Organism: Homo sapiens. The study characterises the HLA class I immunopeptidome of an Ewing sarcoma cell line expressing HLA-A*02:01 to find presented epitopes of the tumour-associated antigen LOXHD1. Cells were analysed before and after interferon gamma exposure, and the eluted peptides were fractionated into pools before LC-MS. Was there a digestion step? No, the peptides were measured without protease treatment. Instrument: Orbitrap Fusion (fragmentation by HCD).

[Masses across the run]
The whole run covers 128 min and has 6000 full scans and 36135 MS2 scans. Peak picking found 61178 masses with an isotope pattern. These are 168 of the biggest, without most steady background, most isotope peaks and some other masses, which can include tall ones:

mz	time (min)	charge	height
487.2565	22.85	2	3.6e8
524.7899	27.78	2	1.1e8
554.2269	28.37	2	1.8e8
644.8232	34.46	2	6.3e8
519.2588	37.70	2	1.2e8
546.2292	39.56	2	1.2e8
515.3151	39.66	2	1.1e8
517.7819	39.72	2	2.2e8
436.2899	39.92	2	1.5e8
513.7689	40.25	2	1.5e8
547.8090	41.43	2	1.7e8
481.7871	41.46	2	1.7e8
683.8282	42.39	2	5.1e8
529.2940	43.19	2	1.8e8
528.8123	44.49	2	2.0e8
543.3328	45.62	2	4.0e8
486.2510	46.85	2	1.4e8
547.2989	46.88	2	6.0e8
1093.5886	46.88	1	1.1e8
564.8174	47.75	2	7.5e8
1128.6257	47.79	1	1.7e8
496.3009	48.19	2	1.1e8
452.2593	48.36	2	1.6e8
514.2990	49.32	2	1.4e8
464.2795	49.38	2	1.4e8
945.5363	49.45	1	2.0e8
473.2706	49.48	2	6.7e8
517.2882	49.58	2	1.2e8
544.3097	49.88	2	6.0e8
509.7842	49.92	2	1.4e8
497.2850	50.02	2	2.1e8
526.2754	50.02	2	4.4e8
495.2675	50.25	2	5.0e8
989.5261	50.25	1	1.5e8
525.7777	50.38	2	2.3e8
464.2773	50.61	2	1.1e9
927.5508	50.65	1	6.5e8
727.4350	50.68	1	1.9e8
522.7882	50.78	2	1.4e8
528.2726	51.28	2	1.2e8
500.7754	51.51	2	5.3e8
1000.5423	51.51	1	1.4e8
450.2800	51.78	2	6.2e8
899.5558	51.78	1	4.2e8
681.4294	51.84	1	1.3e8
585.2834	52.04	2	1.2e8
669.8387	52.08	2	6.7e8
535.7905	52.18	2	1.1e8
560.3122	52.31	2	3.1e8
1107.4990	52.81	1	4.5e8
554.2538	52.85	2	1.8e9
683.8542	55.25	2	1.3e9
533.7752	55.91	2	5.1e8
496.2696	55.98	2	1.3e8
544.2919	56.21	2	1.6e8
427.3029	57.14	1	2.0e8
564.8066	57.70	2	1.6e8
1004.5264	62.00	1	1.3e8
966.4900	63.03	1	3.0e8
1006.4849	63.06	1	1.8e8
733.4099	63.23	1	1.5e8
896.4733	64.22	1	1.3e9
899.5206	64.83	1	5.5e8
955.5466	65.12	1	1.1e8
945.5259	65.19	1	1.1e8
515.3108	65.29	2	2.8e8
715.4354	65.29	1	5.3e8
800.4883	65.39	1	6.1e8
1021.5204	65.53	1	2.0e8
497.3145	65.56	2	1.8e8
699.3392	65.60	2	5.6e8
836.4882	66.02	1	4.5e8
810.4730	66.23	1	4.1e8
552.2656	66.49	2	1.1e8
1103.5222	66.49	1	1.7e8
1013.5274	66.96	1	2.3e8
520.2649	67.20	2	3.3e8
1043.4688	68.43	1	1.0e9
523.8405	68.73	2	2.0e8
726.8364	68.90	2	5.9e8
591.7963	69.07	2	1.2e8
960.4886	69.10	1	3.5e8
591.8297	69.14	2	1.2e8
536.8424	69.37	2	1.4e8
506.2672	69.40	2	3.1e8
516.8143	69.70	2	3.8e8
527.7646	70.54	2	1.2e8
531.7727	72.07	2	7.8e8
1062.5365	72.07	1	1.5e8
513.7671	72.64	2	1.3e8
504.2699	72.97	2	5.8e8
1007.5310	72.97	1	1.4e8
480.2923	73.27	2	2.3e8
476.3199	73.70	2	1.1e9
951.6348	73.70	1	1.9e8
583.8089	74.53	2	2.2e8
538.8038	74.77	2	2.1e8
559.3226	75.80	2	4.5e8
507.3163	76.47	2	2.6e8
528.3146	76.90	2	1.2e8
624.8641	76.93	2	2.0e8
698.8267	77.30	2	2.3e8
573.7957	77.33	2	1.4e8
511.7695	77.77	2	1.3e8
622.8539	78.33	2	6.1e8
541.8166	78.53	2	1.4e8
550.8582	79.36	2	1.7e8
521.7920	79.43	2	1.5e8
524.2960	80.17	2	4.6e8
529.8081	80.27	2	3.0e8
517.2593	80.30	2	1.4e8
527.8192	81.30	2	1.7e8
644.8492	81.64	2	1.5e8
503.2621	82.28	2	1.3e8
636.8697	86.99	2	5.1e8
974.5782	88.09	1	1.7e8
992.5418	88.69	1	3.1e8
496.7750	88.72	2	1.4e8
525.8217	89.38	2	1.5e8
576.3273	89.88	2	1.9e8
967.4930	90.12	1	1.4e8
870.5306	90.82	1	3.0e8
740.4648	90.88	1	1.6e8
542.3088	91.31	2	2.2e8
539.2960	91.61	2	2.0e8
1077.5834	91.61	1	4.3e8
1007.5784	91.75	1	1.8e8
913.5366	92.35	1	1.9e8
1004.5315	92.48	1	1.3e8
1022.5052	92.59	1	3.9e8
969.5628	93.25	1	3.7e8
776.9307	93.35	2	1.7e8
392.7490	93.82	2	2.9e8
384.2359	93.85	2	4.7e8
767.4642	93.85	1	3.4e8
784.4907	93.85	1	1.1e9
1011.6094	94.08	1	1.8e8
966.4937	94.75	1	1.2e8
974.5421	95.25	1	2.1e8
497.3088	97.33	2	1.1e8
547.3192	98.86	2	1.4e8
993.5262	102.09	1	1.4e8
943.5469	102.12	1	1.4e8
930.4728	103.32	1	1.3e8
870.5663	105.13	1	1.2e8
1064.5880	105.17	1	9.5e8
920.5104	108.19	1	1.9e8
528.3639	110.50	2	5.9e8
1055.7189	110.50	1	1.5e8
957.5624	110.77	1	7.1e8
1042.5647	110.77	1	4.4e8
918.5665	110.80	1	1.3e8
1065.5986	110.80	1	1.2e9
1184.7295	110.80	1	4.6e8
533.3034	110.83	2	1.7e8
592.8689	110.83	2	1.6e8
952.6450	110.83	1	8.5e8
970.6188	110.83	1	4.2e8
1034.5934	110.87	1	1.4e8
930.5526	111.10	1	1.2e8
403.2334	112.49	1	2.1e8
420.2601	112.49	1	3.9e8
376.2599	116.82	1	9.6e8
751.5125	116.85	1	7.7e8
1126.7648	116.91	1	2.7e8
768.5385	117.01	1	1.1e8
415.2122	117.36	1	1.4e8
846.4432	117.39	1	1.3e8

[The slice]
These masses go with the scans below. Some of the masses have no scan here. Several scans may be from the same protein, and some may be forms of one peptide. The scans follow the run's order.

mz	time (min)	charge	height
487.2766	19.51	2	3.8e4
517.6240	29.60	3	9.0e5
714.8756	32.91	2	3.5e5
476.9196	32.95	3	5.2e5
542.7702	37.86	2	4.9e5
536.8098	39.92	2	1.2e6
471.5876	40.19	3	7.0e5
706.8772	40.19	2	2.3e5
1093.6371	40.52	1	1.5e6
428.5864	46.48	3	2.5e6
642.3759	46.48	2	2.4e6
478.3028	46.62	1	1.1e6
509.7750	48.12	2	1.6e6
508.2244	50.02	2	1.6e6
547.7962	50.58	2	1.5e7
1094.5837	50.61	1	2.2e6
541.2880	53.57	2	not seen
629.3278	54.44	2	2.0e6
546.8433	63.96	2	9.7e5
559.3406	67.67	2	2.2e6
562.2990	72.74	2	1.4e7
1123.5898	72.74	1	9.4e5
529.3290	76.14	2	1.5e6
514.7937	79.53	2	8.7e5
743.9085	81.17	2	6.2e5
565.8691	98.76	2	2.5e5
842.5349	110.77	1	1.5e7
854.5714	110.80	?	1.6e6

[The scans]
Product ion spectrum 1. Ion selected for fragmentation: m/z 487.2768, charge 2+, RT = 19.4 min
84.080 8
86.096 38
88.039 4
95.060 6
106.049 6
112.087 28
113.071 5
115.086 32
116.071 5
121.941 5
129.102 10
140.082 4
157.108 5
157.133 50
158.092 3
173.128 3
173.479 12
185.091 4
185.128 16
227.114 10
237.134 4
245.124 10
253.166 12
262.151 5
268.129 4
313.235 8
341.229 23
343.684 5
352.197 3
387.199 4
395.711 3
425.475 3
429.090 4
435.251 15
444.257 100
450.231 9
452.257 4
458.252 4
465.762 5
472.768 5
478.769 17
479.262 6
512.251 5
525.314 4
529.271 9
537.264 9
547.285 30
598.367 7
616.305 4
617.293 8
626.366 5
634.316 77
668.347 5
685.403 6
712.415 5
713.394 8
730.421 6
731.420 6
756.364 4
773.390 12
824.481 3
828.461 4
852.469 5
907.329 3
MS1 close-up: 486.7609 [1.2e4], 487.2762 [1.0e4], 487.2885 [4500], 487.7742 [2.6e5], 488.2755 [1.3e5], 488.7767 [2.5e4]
ID: unassigned

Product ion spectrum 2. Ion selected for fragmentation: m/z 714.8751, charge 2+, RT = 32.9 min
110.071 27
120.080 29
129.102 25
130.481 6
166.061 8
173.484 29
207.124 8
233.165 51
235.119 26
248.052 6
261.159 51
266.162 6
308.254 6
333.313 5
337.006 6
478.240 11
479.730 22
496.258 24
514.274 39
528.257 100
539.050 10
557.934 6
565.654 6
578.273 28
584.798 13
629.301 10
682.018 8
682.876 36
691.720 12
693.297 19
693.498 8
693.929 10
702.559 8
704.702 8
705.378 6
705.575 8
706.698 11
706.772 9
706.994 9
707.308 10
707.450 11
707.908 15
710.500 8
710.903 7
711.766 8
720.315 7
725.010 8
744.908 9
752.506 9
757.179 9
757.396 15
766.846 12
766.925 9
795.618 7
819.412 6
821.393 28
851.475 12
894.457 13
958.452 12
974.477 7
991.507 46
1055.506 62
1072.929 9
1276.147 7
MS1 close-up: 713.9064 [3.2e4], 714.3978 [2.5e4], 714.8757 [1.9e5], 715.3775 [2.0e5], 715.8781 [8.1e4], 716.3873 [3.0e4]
ID: FLLPHKDQRQM(ox), 0.99
Ion assignments:
  528.257 y8 2+
  1055.506 y8
  261.159 b2
  233.165 a2
  991.507 y8-CH4SO
  514.274 y4-CH4SO
  682.876 p-CH4SO 2+
  120.080 F immonium
  821.393 y6
  578.273 y4
  110.071 H immonium
  235.119 PH internal
  496.258 y8-CH4SO 2+
  479.730 y7 2+
  693.297 y5
  757.396 y6-CH4SO
  584.798 y9 2+
  894.457 y7-CH4SO
  851.475 b7
  958.452 y7
  478.240 PHKD internal
  629.301 y5-CH4SO
  207.124 PH-CO internal
  266.162 HK internal

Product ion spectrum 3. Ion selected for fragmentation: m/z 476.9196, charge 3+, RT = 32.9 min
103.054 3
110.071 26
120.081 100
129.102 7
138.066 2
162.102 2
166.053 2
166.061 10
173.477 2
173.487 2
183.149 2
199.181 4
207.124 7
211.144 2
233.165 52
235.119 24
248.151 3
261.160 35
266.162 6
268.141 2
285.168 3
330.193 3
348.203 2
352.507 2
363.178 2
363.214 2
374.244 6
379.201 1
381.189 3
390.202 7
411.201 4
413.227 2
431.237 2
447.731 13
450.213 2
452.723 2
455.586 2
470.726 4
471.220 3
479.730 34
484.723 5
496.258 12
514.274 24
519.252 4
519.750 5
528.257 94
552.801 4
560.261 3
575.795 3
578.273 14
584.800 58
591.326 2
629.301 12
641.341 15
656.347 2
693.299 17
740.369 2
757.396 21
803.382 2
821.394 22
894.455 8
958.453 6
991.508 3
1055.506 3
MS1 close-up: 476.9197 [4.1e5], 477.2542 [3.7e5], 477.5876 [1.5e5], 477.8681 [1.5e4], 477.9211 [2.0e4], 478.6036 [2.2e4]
The same neutral mass as scan 2, in a different charge state and at about the same time. The peaks in common include that scan's y4, y5, y6, y7, y7 2+, y8, y8 2+ and y9 2+.
ID: FLLPHKDQRQM(ox), 0.99
Ion assignments:
  120.081 F immonium
  528.257 y8 2+
  584.800 y9 2+
  233.165 a2
  261.160 b2
  479.730 y7 2+
  110.071 H immonium
  235.119 PH internal
  514.274 y4-CH4SO
  821.394 y6
  757.396 y6-CH4SO
  693.299 y5
  641.341 y10 2+
  578.273 y4
  447.731 y7-CH4SO 2+
  496.258 y8-CH4SO 2+
  629.301 y5-CH4SO
  894.455 y7-CH4SO
  207.124 PH-CO internal
  390.202 y9 3+
  958.453 y7
  266.162 HK internal
  374.244 b3
  519.750 y8-H2O 2+ 13C
  519.252 y8-H2O 2+
  411.201 y6 2+
  470.726 y7-H2O 2+
  552.801 y9-CH4SO 2+
  1055.506 y8
  575.795 y9-H2O 2+
  381.189 HKD internal
  560.261 y4-H2O
  285.168 QR internal
  991.508 y8-CH4SO
  471.220 y7-NH3 2+
  803.382 y6-H2O
  363.214 PHK internal
  455.586 p-CH4SO 3+
  348.203 LPH internal
  352.507 y8 3+
  413.227 QRQ internal
  166.053 y1
  450.213 y3
  211.144 LP internal
  183.149 LP-CO internal
  379.201 y6-CH4SO 2+

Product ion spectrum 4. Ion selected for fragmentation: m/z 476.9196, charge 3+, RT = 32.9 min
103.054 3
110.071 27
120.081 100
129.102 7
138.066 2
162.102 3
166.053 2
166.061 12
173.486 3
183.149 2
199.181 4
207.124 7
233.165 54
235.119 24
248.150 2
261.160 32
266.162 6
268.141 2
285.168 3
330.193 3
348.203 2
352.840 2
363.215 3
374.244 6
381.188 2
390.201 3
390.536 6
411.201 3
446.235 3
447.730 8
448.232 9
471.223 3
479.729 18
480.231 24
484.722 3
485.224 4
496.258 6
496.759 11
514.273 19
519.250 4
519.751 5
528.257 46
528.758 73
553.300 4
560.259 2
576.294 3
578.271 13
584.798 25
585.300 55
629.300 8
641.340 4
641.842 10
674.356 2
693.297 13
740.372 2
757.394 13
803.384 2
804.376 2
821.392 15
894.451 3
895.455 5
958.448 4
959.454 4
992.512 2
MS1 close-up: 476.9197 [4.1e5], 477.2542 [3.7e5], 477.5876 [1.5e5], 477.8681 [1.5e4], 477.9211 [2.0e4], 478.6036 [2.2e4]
The same precursor as scan 3 and at about the same time. The peaks in common include that scan's y6, y6 2+, y7, y7 2+, y8 2+, y9 2+, y9 3+ and y10 2+.
ID: FLLPHKDQRQM(ox), 0.99
Ion assignments:
  120.081 F immonium
  233.165 a2
  528.257 y8 2+
  261.160 b2
  110.071 H immonium
  584.798 y9 2+
  235.119 PH internal
  514.273 y4-CH4SO
  479.729 y7 2+
  821.392 y6
  757.394 y6-CH4SO
  578.271 y4
  693.297 y5
  629.300 y5-CH4SO
  447.730 y7-CH4SO 2+
  207.124 PH-CO internal
  496.258 y8-CH4SO 2+
  266.162 HK internal
  374.244 b3
  519.751 y8-H2O 2+ 13C
  641.340 y10 2+
  959.454 y7 13C
  958.448 y7
  519.250 y8-H2O 2+
  390.201 y9 3+
  411.201 y6 2+
  894.451 y7-CH4SO
  363.215 PHK internal
  285.168 QR internal
  560.259 y4-H2O
  166.053 y1
  381.188 HKD internal
  348.203 LPH internal
  803.384 y6-H2O

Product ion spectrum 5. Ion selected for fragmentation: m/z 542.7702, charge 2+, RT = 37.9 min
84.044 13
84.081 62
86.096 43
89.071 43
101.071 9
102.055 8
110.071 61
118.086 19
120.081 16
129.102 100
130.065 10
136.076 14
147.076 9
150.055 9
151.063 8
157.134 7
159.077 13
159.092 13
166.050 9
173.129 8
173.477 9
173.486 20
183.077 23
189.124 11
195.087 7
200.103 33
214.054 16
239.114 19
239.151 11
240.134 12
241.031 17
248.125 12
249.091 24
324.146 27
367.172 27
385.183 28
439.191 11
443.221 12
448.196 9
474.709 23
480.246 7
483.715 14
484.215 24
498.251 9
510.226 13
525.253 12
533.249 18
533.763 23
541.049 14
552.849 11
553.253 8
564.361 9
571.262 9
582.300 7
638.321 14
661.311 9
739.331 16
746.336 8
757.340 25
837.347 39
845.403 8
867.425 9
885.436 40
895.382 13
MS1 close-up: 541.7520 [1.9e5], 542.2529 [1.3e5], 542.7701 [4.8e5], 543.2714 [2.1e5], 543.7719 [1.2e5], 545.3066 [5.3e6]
ID: AQKWWHTGA, 0.99
Ion assignments:
  84.081 K-NH3 immonium
  110.071 H immonium
  885.436 y7
  200.103 b2
  385.183 y4
  367.172 y4-H2O
  757.340 y6
  183.077 b2-NH3
  533.763 p-H2O 2+
  739.331 y6-H2O
  638.321 KWWH internal
  84.044 Q-NH3 immonium
  159.092 W immonium
  510.226 WWH internal
  443.221 y7 2+
  248.125 y3
  147.076 y2
  571.262 y5
  498.251 b8 2+
  101.071 Q immonium
  867.425 y7-H2O
  553.253 y5-H2O

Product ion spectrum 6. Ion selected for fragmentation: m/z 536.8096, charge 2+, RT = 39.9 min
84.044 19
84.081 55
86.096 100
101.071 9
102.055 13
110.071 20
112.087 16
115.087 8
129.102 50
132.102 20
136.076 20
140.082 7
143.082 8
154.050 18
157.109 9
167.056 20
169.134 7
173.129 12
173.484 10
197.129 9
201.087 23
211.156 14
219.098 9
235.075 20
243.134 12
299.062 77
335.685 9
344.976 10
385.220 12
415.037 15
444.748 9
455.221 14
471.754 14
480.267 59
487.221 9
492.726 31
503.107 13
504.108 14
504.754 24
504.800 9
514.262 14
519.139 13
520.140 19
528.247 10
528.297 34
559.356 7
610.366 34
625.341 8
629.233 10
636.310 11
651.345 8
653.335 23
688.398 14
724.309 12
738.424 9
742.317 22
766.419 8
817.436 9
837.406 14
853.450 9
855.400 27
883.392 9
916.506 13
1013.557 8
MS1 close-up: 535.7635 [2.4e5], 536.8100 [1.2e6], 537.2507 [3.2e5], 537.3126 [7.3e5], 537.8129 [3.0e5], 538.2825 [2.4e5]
ID: RVEERLSAL, 0.99
Ion assignments:
  86.096 L/I immonium
  528.297 p-NH3 2+
  653.335 b5-NH3
  132.102 y1
  84.044 E-H2O immonium
  112.087 R-NH3 immonium
  688.398 y6
  514.262 b4
  102.055 E immonium
  916.506 y8
  385.220 b3
  335.685 b5 2+
  817.436 y7
  853.450 b7-NH3
  766.419 b6-NH3
  559.356 y5

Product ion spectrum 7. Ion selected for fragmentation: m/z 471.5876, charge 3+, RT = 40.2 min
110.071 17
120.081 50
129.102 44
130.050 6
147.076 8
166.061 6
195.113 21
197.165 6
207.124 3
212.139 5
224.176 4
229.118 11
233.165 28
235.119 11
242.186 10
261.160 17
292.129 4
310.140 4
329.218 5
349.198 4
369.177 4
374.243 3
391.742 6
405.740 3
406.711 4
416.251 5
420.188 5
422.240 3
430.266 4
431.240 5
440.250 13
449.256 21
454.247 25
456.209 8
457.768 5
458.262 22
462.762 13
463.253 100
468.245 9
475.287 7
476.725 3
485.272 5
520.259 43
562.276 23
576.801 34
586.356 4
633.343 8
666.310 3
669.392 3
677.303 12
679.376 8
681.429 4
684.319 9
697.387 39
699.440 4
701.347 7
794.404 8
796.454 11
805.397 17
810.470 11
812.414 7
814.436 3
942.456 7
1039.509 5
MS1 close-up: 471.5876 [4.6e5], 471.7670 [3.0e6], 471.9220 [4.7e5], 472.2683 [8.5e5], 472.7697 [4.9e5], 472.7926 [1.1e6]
Against scan 2, the neutral mass is about 15.99 Da lighter. Recurring here: scan 2's b2. Shifted by that mass: scan 2's y4 to 562.276, y5 to 677.303, y6 to 805.397, y7 to 942.456, y8 to 1039.509.
ID: FLLPHKDQRQM, 0.99
Ion assignments:
  120.081 F immonium
  520.259 y8 2+
  576.801 y9 2+
  233.165 a2
  562.276 y4
  261.160 b2
  805.397 y6
  110.071 H immonium
  677.303 y5
  633.343 y10 2+
  942.456 y7
  1039.509 y8
  374.243 b3

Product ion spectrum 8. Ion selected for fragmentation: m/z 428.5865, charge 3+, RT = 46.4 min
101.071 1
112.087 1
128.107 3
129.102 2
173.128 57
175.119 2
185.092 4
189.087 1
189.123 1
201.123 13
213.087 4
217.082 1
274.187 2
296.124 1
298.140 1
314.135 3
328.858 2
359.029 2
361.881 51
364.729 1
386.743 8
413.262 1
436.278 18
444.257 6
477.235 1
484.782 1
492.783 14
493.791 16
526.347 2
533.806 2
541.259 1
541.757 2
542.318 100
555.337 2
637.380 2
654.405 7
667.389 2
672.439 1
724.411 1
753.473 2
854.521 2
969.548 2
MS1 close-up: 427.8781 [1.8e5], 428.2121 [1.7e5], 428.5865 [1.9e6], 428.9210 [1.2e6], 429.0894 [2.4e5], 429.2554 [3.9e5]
ID: SLPDTVQIRRV, 0.90
Ion assignments:
  542.318 y9 2+
  173.128 a2
  361.881 y9 3+
  436.278 y7 2+
  493.791 y8 2+
  201.123 b2
  654.405 y5-NH3
  213.087 PD internal
  185.092 PD-CO internal
  314.135 PDT internal
  969.548 y8-NH3
  526.347 y4-NH3
  854.521 y7-NH3
  753.473 y6-NH3
  533.806 y9-NH3 2+
  274.187 y2
  413.262 y3-NH3
  217.082 DT internal
  189.087 DT-CO internal
  101.071 Q immonium
  296.124 PDT-H2O internal
  484.782 y8-H2O 2+
  112.087 R-NH3 immonium
  541.259 PDTVQ internal

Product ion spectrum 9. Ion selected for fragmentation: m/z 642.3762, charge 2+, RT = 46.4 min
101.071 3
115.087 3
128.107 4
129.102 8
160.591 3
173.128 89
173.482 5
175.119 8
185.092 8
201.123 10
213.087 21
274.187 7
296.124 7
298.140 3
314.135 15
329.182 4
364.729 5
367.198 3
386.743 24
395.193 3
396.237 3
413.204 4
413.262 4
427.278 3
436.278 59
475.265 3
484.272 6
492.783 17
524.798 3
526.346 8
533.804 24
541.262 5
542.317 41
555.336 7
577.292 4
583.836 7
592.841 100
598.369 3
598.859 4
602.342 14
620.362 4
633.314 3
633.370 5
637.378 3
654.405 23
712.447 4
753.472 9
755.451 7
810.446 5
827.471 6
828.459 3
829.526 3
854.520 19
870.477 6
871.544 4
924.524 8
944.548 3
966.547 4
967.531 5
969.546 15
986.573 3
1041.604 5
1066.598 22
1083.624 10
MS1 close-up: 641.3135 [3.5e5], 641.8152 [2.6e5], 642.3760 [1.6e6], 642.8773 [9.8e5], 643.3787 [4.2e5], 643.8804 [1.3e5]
The same neutral mass as scan 8, in a different charge state and at about the same time. Recurring here: that scan's b2, y2, y7 2+ and y9 2+.
ID: SLPDTVQIRRV, 0.99
Ion assignments:
  173.128 a2
  436.278 y7 2+
  542.317 y9 2+
  533.804 y9-NH3 2+
  654.405 y5-NH3
  1066.598 y9-NH3
  213.087 PD internal
  854.520 y7-NH3
  969.546 y8-NH3
  314.135 PDT internal
  1083.624 y9
  201.123 b2
  753.472 y6-NH3
  185.092 PD-CO internal
  526.346 y4-NH3
  583.836 b10 2+
  296.124 PDT-H2O internal
  274.187 y2
  633.370 p-H2O 2+
  541.262 PDTVQ internal
  871.544 y7
  413.262 y3-NH3
  413.204 b4
  329.182 TVQ internal
  598.859 y10 2+
  986.573 y8
  101.071 Q immonium
  395.193 b4-H2O

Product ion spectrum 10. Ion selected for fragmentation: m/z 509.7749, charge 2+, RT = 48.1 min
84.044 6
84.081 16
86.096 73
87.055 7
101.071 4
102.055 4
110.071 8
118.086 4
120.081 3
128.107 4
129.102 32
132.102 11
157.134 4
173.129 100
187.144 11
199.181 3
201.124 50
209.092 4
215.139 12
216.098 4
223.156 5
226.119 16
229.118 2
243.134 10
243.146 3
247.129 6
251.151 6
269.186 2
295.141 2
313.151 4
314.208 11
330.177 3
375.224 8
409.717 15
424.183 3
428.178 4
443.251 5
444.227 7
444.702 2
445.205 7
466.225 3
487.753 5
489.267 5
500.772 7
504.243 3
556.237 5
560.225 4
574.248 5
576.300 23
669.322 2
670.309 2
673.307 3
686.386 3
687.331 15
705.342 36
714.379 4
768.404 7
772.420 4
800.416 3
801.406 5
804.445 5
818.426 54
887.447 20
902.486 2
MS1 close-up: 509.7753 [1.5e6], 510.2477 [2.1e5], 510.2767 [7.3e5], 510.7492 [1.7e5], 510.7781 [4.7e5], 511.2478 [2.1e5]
ID: SLLESNKDL, 0.99
Ion assignments:
  173.129 a2
  86.096 L/I immonium
  818.426 y7
  201.124 b2
  705.342 y6
  576.300 y5
  887.447 b8
  84.081 K-NH3 immonium
  409.717 y7 2+
  687.331 y6-H2O
  215.139 LE-CO internal
  314.208 b3
  132.102 y1
  243.134 LE internal
  375.224 y3
  444.227 b8 2+
  87.055 N immonium
  500.772 p-H2O 2+
  445.205 SNKD internal
  84.044 E-H2O immonium
  247.129 y2
  443.251 b4
  489.267 y4
  801.406 y7-NH3
  102.055 E immonium
  772.420 b7
  243.146 NK internal
  800.416 y7-H2O
  330.177 SNK internal
  229.118 y2-H2O

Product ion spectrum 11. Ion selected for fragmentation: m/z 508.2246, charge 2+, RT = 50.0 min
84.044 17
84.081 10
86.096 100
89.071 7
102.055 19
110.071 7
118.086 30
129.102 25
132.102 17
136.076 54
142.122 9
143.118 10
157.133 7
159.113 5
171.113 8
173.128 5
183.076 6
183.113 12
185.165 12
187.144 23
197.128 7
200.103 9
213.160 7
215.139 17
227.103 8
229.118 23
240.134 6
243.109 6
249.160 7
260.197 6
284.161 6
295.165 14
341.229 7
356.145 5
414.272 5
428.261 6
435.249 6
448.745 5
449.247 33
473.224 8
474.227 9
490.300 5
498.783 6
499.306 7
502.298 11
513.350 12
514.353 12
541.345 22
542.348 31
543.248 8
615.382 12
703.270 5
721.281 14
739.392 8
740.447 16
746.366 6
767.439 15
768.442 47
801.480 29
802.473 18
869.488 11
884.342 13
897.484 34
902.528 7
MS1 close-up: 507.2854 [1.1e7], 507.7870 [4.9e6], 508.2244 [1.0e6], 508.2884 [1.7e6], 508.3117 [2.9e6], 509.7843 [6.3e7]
ID: AQDGTTM(ox)YI, 0.75
Ion assignments:
  86.096 L/I immonium
  136.076 Y immonium
  132.102 y1
  84.044 Q-NH3 immonium
  295.165 y2
  721.281 b7
  884.342 b8
  200.103 b2
  543.248 y4
  183.076 b2-NH3
  703.270 b7-H2O
Probably mixed in: ALRSLPEEV, 2+, precursor 507.29. Ions: y1 118.086, b3 341.229, b4 428.261, y4 473.224, b5 541.345, b7 767.439

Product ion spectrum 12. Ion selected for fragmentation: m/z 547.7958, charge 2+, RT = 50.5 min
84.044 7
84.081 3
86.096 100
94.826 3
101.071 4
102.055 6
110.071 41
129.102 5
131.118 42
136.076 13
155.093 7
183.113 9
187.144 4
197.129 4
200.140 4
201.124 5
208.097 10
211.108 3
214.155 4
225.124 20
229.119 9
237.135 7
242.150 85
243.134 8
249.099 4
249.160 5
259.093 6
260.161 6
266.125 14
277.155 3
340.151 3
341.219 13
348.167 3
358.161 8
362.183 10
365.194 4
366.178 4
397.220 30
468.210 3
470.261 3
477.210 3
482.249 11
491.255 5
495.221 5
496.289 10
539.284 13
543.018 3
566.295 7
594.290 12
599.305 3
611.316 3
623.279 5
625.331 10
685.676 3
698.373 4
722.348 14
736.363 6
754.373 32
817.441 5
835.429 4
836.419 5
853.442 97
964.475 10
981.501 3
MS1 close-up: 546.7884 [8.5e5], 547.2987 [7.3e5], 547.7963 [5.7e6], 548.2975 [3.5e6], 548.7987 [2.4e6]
ID: LQVEEVHQL, 0.99
Ion assignments:
  86.096 L/I immonium
  853.442 y7
  242.150 b2
  110.071 H immonium
  754.373 y6
  397.220 y3
  225.124 b2-NH3
  266.125 HQ internal
  539.284 p-NH3 2+
  341.219 b3
  482.249 b8 2+
  625.331 y5
  496.289 y4
  964.475 y8-NH3
  229.119 VE internal
  358.161 VEE internal
  243.134 y2-NH3
  237.135 VH internal
  84.044 E-H2O immonium
  736.363 y6-H2O
  259.093 EE internal
  102.055 E immonium
  260.161 y2
  836.419 y7-NH3
  491.255 y8 2+
  201.124 VE-CO internal
  495.221 EEVH internal
  835.429 b7
  214.155 a2
  365.194 VHQ internal
  101.071 Q immonium
  366.178 EVH internal
  698.373 b6
  340.151 VEE-H2O internal
  470.261 b4
  599.305 b5
  348.167 EVH-H2O internal
  981.501 y8
  211.108 VE-H2O internal

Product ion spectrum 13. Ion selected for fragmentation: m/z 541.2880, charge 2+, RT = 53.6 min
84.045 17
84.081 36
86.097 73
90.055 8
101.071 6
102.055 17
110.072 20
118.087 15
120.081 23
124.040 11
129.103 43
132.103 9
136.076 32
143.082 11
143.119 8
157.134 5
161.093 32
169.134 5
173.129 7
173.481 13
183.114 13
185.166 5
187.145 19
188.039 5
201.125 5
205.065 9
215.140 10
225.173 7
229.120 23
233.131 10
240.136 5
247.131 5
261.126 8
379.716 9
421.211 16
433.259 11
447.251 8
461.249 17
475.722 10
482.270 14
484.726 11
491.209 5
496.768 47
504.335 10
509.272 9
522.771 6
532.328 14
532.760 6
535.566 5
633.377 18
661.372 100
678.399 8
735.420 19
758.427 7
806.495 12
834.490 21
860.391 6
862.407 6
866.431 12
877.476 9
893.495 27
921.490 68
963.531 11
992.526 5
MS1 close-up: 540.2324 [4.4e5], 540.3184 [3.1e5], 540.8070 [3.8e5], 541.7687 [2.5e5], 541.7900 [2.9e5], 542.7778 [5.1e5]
ID: RLYVEPYAA, 0.99
Ion assignments:
  661.372 b5
  86.097 L/I immonium
  921.490 b7
  496.768 b8 2+
  136.076 Y immonium
  161.093 y2
  893.495 a7
  229.120 VE internal
  633.377 a5
  461.249 b7 2+
  102.055 E immonium
  84.045 E-H2O immonium
  421.211 y4
  532.328 b4
  143.082 y2-H2O
  433.259 b3
  233.131 PY-CO internal
  504.335 a4
  379.716 b6 2+
  90.055 y1
  261.126 PY internal
  758.427 b6
  201.125 VE-CO internal
  992.526 b8

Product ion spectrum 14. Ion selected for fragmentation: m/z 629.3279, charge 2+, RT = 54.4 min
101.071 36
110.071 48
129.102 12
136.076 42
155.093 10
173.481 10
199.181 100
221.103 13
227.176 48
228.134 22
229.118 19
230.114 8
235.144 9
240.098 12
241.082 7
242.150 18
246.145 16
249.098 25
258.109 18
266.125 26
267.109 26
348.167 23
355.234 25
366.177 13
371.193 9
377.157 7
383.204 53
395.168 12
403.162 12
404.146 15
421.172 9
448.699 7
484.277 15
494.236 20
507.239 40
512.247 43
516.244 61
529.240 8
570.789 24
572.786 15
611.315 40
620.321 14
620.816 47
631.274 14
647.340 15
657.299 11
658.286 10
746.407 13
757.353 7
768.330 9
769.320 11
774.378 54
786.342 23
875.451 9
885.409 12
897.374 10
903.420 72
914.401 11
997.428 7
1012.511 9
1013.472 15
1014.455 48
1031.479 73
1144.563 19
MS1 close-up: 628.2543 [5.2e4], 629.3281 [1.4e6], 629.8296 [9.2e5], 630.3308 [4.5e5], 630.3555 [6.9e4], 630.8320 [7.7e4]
ID: ILQEYVEHQV, 0.99
Ion assignments:
  199.181 a2
  1031.479 y8
  903.420 y7
  516.244 y8 2+
  774.378 y6
  383.204 y3
  1014.455 y8-NH3
  110.071 H immonium
  227.176 b2
  620.816 p-NH3 2+
  512.247 y4
  136.076 Y immonium
  611.315 y5
  507.239 y8-H2O 2+
  101.071 Q immonium
  267.109 EH internal
  266.125 HQ internal
  355.234 b3
  249.098 EH-H2O internal
  570.789 b9 2+
  228.134 y2-H2O
  494.236 y4-H2O
  229.118 y2-NH3
  1144.563 y9
  242.150 LQ internal
  258.109 QE internal
  246.145 y2
  1013.472 y8-H2O
  572.786 y9 2+
  484.277 b4
  647.340 b5
  620.321 p-H2O 2+
  366.177 y3-NH3
  746.407 b6
  240.098 QE-H2O internal
  885.409 y7-H2O
  395.168 EHQ internal
  403.162 QEY-H2O internal
  421.172 QEY internal
  371.193 LQE internal
  1012.511 b8
  875.451 b7
  529.240 YVEH internal
  230.114 QE-CO internal
  377.157 EHQ-H2O internal
  757.353 y6-NH3

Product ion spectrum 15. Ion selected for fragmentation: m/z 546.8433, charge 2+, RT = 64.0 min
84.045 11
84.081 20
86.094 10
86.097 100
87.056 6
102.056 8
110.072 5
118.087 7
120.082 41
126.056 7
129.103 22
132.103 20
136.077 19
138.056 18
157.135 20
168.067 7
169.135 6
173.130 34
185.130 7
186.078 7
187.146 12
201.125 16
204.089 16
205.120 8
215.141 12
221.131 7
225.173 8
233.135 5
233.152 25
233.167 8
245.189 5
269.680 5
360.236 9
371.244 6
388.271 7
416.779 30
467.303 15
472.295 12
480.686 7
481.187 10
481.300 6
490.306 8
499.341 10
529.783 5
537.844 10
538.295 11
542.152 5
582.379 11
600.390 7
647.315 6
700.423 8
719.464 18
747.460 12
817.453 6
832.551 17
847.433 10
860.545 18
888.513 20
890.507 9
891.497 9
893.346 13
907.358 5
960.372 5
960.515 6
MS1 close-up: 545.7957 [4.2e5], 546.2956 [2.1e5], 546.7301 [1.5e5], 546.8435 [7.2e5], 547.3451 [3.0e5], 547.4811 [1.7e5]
ID: RLTKTFLTL, 0.99
Ion assignments:
  86.097 L/I immonium
  120.082 F immonium
  233.152 y2
  132.103 y1
  84.081 K-NH3 immonium
  860.545 b7
  719.464 a6
  832.551 a7
  747.460 b6
  472.295 b8-H2O 2+
  215.141 y2-H2O
  582.379 b5-H2O
  499.341 b4
  537.844 p-H2O 2+
  490.306 KTFL internal
  600.390 b5
  371.244 b3
  481.300 b8 2+

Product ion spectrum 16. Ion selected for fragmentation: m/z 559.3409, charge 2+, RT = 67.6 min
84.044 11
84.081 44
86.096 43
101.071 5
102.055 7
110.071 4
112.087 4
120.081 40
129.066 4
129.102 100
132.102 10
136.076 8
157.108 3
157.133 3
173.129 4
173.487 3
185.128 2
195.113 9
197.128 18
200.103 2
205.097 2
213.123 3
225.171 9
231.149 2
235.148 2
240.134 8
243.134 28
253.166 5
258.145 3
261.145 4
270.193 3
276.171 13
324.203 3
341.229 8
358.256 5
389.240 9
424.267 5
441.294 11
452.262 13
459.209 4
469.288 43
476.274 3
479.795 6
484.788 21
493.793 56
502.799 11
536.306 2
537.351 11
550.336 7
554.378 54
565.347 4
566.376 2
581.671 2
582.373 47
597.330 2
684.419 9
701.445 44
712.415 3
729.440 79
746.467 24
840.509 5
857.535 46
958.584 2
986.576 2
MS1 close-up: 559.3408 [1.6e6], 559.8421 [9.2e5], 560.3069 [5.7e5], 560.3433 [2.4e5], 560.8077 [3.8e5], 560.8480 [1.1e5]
ID: RLAQIFKEI, 0.99
Ion assignments:
  729.440 b6
  493.793 b8 2+
  554.378 a5
  582.373 b5
  857.535 b7
  84.081 K-NH3 immonium
  701.445 a6
  86.096 L/I immonium
  469.288 b4
  120.081 F immonium
  243.134 y2-H2O
  484.788 b8-H2O 2+
  276.171 FK internal
  452.262 b4-NH3
  84.044 E-H2O immonium
  441.294 a4
  132.102 y1
  389.240 y3
  341.229 b3
  240.134 KE-H2O internal
  550.336 p-H2O 2+
  102.055 E immonium
  253.166 b2-NH3
  101.071 Q immonium
  840.509 b7-NH3
  112.087 R-NH3 immonium
  261.145 y2
  565.347 b5-NH3
  712.415 b6-NH3
  258.145 KE internal
  270.193 b2
  324.203 b3-NH3
  157.133 LA-CO internal
  200.103 AQ internal
  986.576 b8
  235.148 b4 2+
  185.128 LA internal
  958.584 a8
  536.306 y4

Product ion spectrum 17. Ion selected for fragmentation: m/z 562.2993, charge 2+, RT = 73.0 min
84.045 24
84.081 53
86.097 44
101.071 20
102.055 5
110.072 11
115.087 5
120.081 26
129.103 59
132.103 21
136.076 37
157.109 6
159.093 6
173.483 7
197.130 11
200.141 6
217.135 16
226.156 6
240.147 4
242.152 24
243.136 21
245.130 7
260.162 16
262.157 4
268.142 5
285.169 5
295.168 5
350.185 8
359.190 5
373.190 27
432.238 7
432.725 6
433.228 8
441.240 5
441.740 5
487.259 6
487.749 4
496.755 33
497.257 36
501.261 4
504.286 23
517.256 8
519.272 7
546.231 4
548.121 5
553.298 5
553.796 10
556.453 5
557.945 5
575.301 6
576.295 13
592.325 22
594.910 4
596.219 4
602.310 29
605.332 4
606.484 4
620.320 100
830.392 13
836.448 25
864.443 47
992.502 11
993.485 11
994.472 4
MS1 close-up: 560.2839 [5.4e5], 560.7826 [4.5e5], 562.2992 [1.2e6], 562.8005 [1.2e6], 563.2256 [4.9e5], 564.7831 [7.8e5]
ID: RQFSTPFQL, 0.99
Ion assignments:
  620.320 b5
  864.443 b7
  86.097 L/I immonium
  497.257 b8 2+ 13C
  496.755 b8 2+
  602.310 b5-H2O
  373.190 PFQ internal
  120.081 F immonium
  836.448 a7
  242.152 y2-H2O
  84.045 Q-NH3 immonium
  504.286 y4
  592.325 a5
  132.103 y1
  243.136 y2-NH3
  101.071 Q immonium
  260.162 y2
  217.135 PF-CO internal
  992.502 b8
  350.185 b6-H2O 2+
  432.238 b3
  245.130 PF internal
  519.272 b4
  432.725 b7 2+
  487.259 y4-NH3
  553.298 p-H2O 2+
  359.190 b6 2+
  285.169 b2
  268.142 b2-NH3
  605.332 y5
  501.261 b4-H2O
  487.749 b8-H2O 2+

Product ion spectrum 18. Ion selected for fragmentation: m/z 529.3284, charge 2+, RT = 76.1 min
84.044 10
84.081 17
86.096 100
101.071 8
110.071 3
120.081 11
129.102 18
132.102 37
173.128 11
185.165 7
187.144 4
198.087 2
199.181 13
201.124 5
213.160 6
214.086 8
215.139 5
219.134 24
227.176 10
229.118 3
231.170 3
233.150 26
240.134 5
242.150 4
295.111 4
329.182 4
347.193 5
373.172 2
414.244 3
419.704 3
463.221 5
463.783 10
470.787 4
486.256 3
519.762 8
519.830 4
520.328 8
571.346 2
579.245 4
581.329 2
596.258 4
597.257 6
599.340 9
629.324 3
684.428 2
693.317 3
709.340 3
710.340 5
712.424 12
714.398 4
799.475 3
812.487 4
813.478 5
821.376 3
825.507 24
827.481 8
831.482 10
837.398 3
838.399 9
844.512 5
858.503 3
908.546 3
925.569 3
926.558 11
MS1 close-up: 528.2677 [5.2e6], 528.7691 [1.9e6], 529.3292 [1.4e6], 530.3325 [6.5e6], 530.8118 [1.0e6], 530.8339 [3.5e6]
ID: LLEKDIITL, 0.98
Ion assignments:
  86.096 L/I immonium
  132.102 y1
  233.150 y2
  825.507 b7
  84.081 K-NH3 immonium
  199.181 a2
  712.424 b6
  926.558 b8
  831.482 y7
  84.044 E-H2O immonium
  463.783 b8 2+
  227.176 b2
  599.340 b5
  520.328 p-H2O 2+
  813.478 y7-H2O
  201.124 DI-CO internal
  215.139 y2-H2O
  486.256 LEKD internal
  229.118 DI internal
  908.546 b8-H2O
  373.172 EKD internal
  684.428 y6-H2O
  571.346 a5
  581.329 b5-H2O

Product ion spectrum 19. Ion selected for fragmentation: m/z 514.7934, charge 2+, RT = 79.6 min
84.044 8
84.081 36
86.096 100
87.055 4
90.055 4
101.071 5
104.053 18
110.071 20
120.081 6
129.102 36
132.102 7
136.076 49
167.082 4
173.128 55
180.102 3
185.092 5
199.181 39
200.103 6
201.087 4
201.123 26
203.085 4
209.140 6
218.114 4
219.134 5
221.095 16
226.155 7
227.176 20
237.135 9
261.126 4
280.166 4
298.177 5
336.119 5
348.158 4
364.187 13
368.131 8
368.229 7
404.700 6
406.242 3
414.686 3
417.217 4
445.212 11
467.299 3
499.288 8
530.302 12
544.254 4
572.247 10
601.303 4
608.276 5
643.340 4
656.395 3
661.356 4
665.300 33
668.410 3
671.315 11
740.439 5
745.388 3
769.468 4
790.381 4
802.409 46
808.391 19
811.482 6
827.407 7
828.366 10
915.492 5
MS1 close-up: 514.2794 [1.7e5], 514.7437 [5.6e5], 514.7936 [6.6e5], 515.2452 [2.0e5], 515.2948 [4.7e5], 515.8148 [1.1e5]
ID: LLGYDVHVL, 0.95
Ion assignments:
  86.096 L/I immonium
  136.076 Y immonium
  802.409 y7
  199.181 a2
  227.176 b2
  110.071 H immonium
  237.135 VH internal
  368.229 y3
  132.102 y1
  209.140 VH-CO internal
  915.492 y8
  336.119 GYD internal
  661.356 b6
  643.340 b6-H2O
  745.388 y6
  467.299 y4
Probably mixed in: SLYPSIM(ox)MA, 2+, precursor 514.74. Ions: y1 90.055, b2 201.123, y2 221.095, b3 364.187, y3 368.131, y6 665.300, b7 808.391, y7 828.366

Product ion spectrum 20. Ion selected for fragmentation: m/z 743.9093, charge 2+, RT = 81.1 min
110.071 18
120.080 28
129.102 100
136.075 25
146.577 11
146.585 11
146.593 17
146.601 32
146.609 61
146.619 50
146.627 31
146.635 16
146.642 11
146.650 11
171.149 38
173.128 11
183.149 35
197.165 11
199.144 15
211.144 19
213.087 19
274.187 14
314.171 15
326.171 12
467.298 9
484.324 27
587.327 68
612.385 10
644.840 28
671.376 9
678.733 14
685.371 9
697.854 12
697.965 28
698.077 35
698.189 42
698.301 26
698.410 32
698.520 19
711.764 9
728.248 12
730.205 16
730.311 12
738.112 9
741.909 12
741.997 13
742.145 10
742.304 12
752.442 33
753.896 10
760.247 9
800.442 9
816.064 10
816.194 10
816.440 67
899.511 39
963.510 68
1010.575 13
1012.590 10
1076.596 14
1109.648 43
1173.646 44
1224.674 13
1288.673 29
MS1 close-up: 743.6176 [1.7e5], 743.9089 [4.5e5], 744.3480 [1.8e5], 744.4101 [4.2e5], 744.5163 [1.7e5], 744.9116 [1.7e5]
ID: VVDPLFGM(ox)QPIRV, 0.99
Ion assignments:
  587.327 y10 2+
  963.510 y8
  816.440 y7
  1173.646 y10
  1109.648 y10-CH4SO
  899.511 y8-CH4SO
  171.149 a2
  752.442 y7-CH4SO
  1288.673 y11
  644.840 y11 2+
  120.080 F immonium
  484.324 y4
  199.144 b2
  314.171 b3
  1076.596 y9
  274.187 y2
  1224.674 y11-CH4SO
  326.171 DPL internal
  1012.590 y9-CH4SO
  612.385 y5
  685.371 b12 2+
  467.298 y4-NH3
  671.376 b6

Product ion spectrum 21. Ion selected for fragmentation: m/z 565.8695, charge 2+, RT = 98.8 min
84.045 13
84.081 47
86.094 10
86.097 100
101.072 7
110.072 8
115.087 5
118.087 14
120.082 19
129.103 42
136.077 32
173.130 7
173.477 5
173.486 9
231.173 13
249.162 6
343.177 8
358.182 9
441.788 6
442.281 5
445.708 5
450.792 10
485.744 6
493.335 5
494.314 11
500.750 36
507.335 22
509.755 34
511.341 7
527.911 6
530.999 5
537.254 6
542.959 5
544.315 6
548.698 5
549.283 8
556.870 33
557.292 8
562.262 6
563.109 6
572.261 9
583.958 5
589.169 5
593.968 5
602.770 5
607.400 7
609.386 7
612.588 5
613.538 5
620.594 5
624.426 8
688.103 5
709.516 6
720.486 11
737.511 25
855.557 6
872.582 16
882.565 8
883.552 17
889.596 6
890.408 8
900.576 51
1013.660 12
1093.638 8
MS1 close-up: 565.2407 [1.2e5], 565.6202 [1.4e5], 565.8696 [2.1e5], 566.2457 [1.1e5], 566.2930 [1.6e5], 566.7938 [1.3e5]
ID: QLLRILYIV, 0.99
Ion assignments:
  86.097 L/I immonium
  900.576 b7
  556.870 p-H2O 2+
  136.077 Y immonium
  737.511 b6
  507.335 b8 2+
  883.552 b7-NH3
  872.582 a7
  118.087 y1
  84.045 Q-NH3 immonium
  231.173 y2
  1013.660 b8
  720.486 b6-NH3
  494.314 b4-NH3
  450.792 b7 2+
  624.426 b5
  882.565 b7-H2O
  101.072 a1
  511.341 b4
  607.400 b5-NH3
  441.788 b7-H2O 2+
  889.596 y7
  709.516 a6
  493.335 y8-NH3 2+
  442.281 b7-NH3 2+

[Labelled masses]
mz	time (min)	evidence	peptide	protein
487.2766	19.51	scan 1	not assigned	-
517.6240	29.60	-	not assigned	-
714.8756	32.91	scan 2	FLLPHKDQRQM(ox)	SSRP1
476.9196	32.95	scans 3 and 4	FLLPHKDQRQM(ox)	SSRP1
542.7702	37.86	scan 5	AQKWWHTGA	SLC3A2
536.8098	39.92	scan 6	RVEERLSAL	EIF6
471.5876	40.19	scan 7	FLLPHKDQRQM	SSRP1
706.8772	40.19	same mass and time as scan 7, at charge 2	FLLPHKDQRQM	SSRP1
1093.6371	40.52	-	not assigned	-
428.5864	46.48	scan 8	SLPDTVQIRRV	EIF6
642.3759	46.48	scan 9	SLPDTVQIRRV	EIF6
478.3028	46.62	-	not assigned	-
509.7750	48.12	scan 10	SLLESNKDL	SLC3A2
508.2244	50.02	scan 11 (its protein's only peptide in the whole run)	AQDGTTM(ox)YI (uncertain)	TMEM181, if the peptide is right (rests on one peptide)
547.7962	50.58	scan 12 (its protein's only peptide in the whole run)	LQVEEVHQL	DIABLO (rests on one peptide)
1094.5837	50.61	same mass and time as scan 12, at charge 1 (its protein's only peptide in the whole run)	LQVEEVHQL	DIABLO (rests on one peptide)
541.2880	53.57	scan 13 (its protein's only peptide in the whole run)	RLYVEPYAA	ANKFN1 (rests on one peptide)
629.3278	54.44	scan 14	ILQEYVEHQV	ASNS
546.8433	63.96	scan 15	RLTKTFLTL	COPS3
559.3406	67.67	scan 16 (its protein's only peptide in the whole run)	RLAQIFKEI	ASH1L (rests on one peptide)
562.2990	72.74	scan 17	RQFSTPFQL	POGZ
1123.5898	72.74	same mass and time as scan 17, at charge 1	RQFSTPFQL	POGZ
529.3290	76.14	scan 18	LLEKDIITL	CASP2
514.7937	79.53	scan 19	LLGYDVHVL	CASP2
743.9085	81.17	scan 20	VVDPLFGM(ox)QPIRV	ASNS
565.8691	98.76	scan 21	QLLRILYIV	HECTD1
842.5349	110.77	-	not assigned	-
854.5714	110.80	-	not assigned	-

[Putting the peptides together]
- Scans 5 and 10: 2 peptides of Amino acid transporter heavy chain SLC3A2 (SLC3A2, P08195). These scans cover residues 215-223 and 390-398 of its 630 residues.
- Scans 6, 8 and 9: 2 peptides of Eukaryotic translation initiation factor 6 (EIF6, P56537). These scans cover residues 87-104 of its 245 residues.
- Scans 14 and 20: 2 peptides of Asparagine synthetase [glutamine-hydrolyzing] (ASNS, P08243). These scans cover residues 52-64 and 484-493 of its 561 residues.
- Scans 18 and 19: 2 peptides of Caspase-2 (CASP2, P42575). These scans cover residues 60-68 and 235-243 of its 452 residues.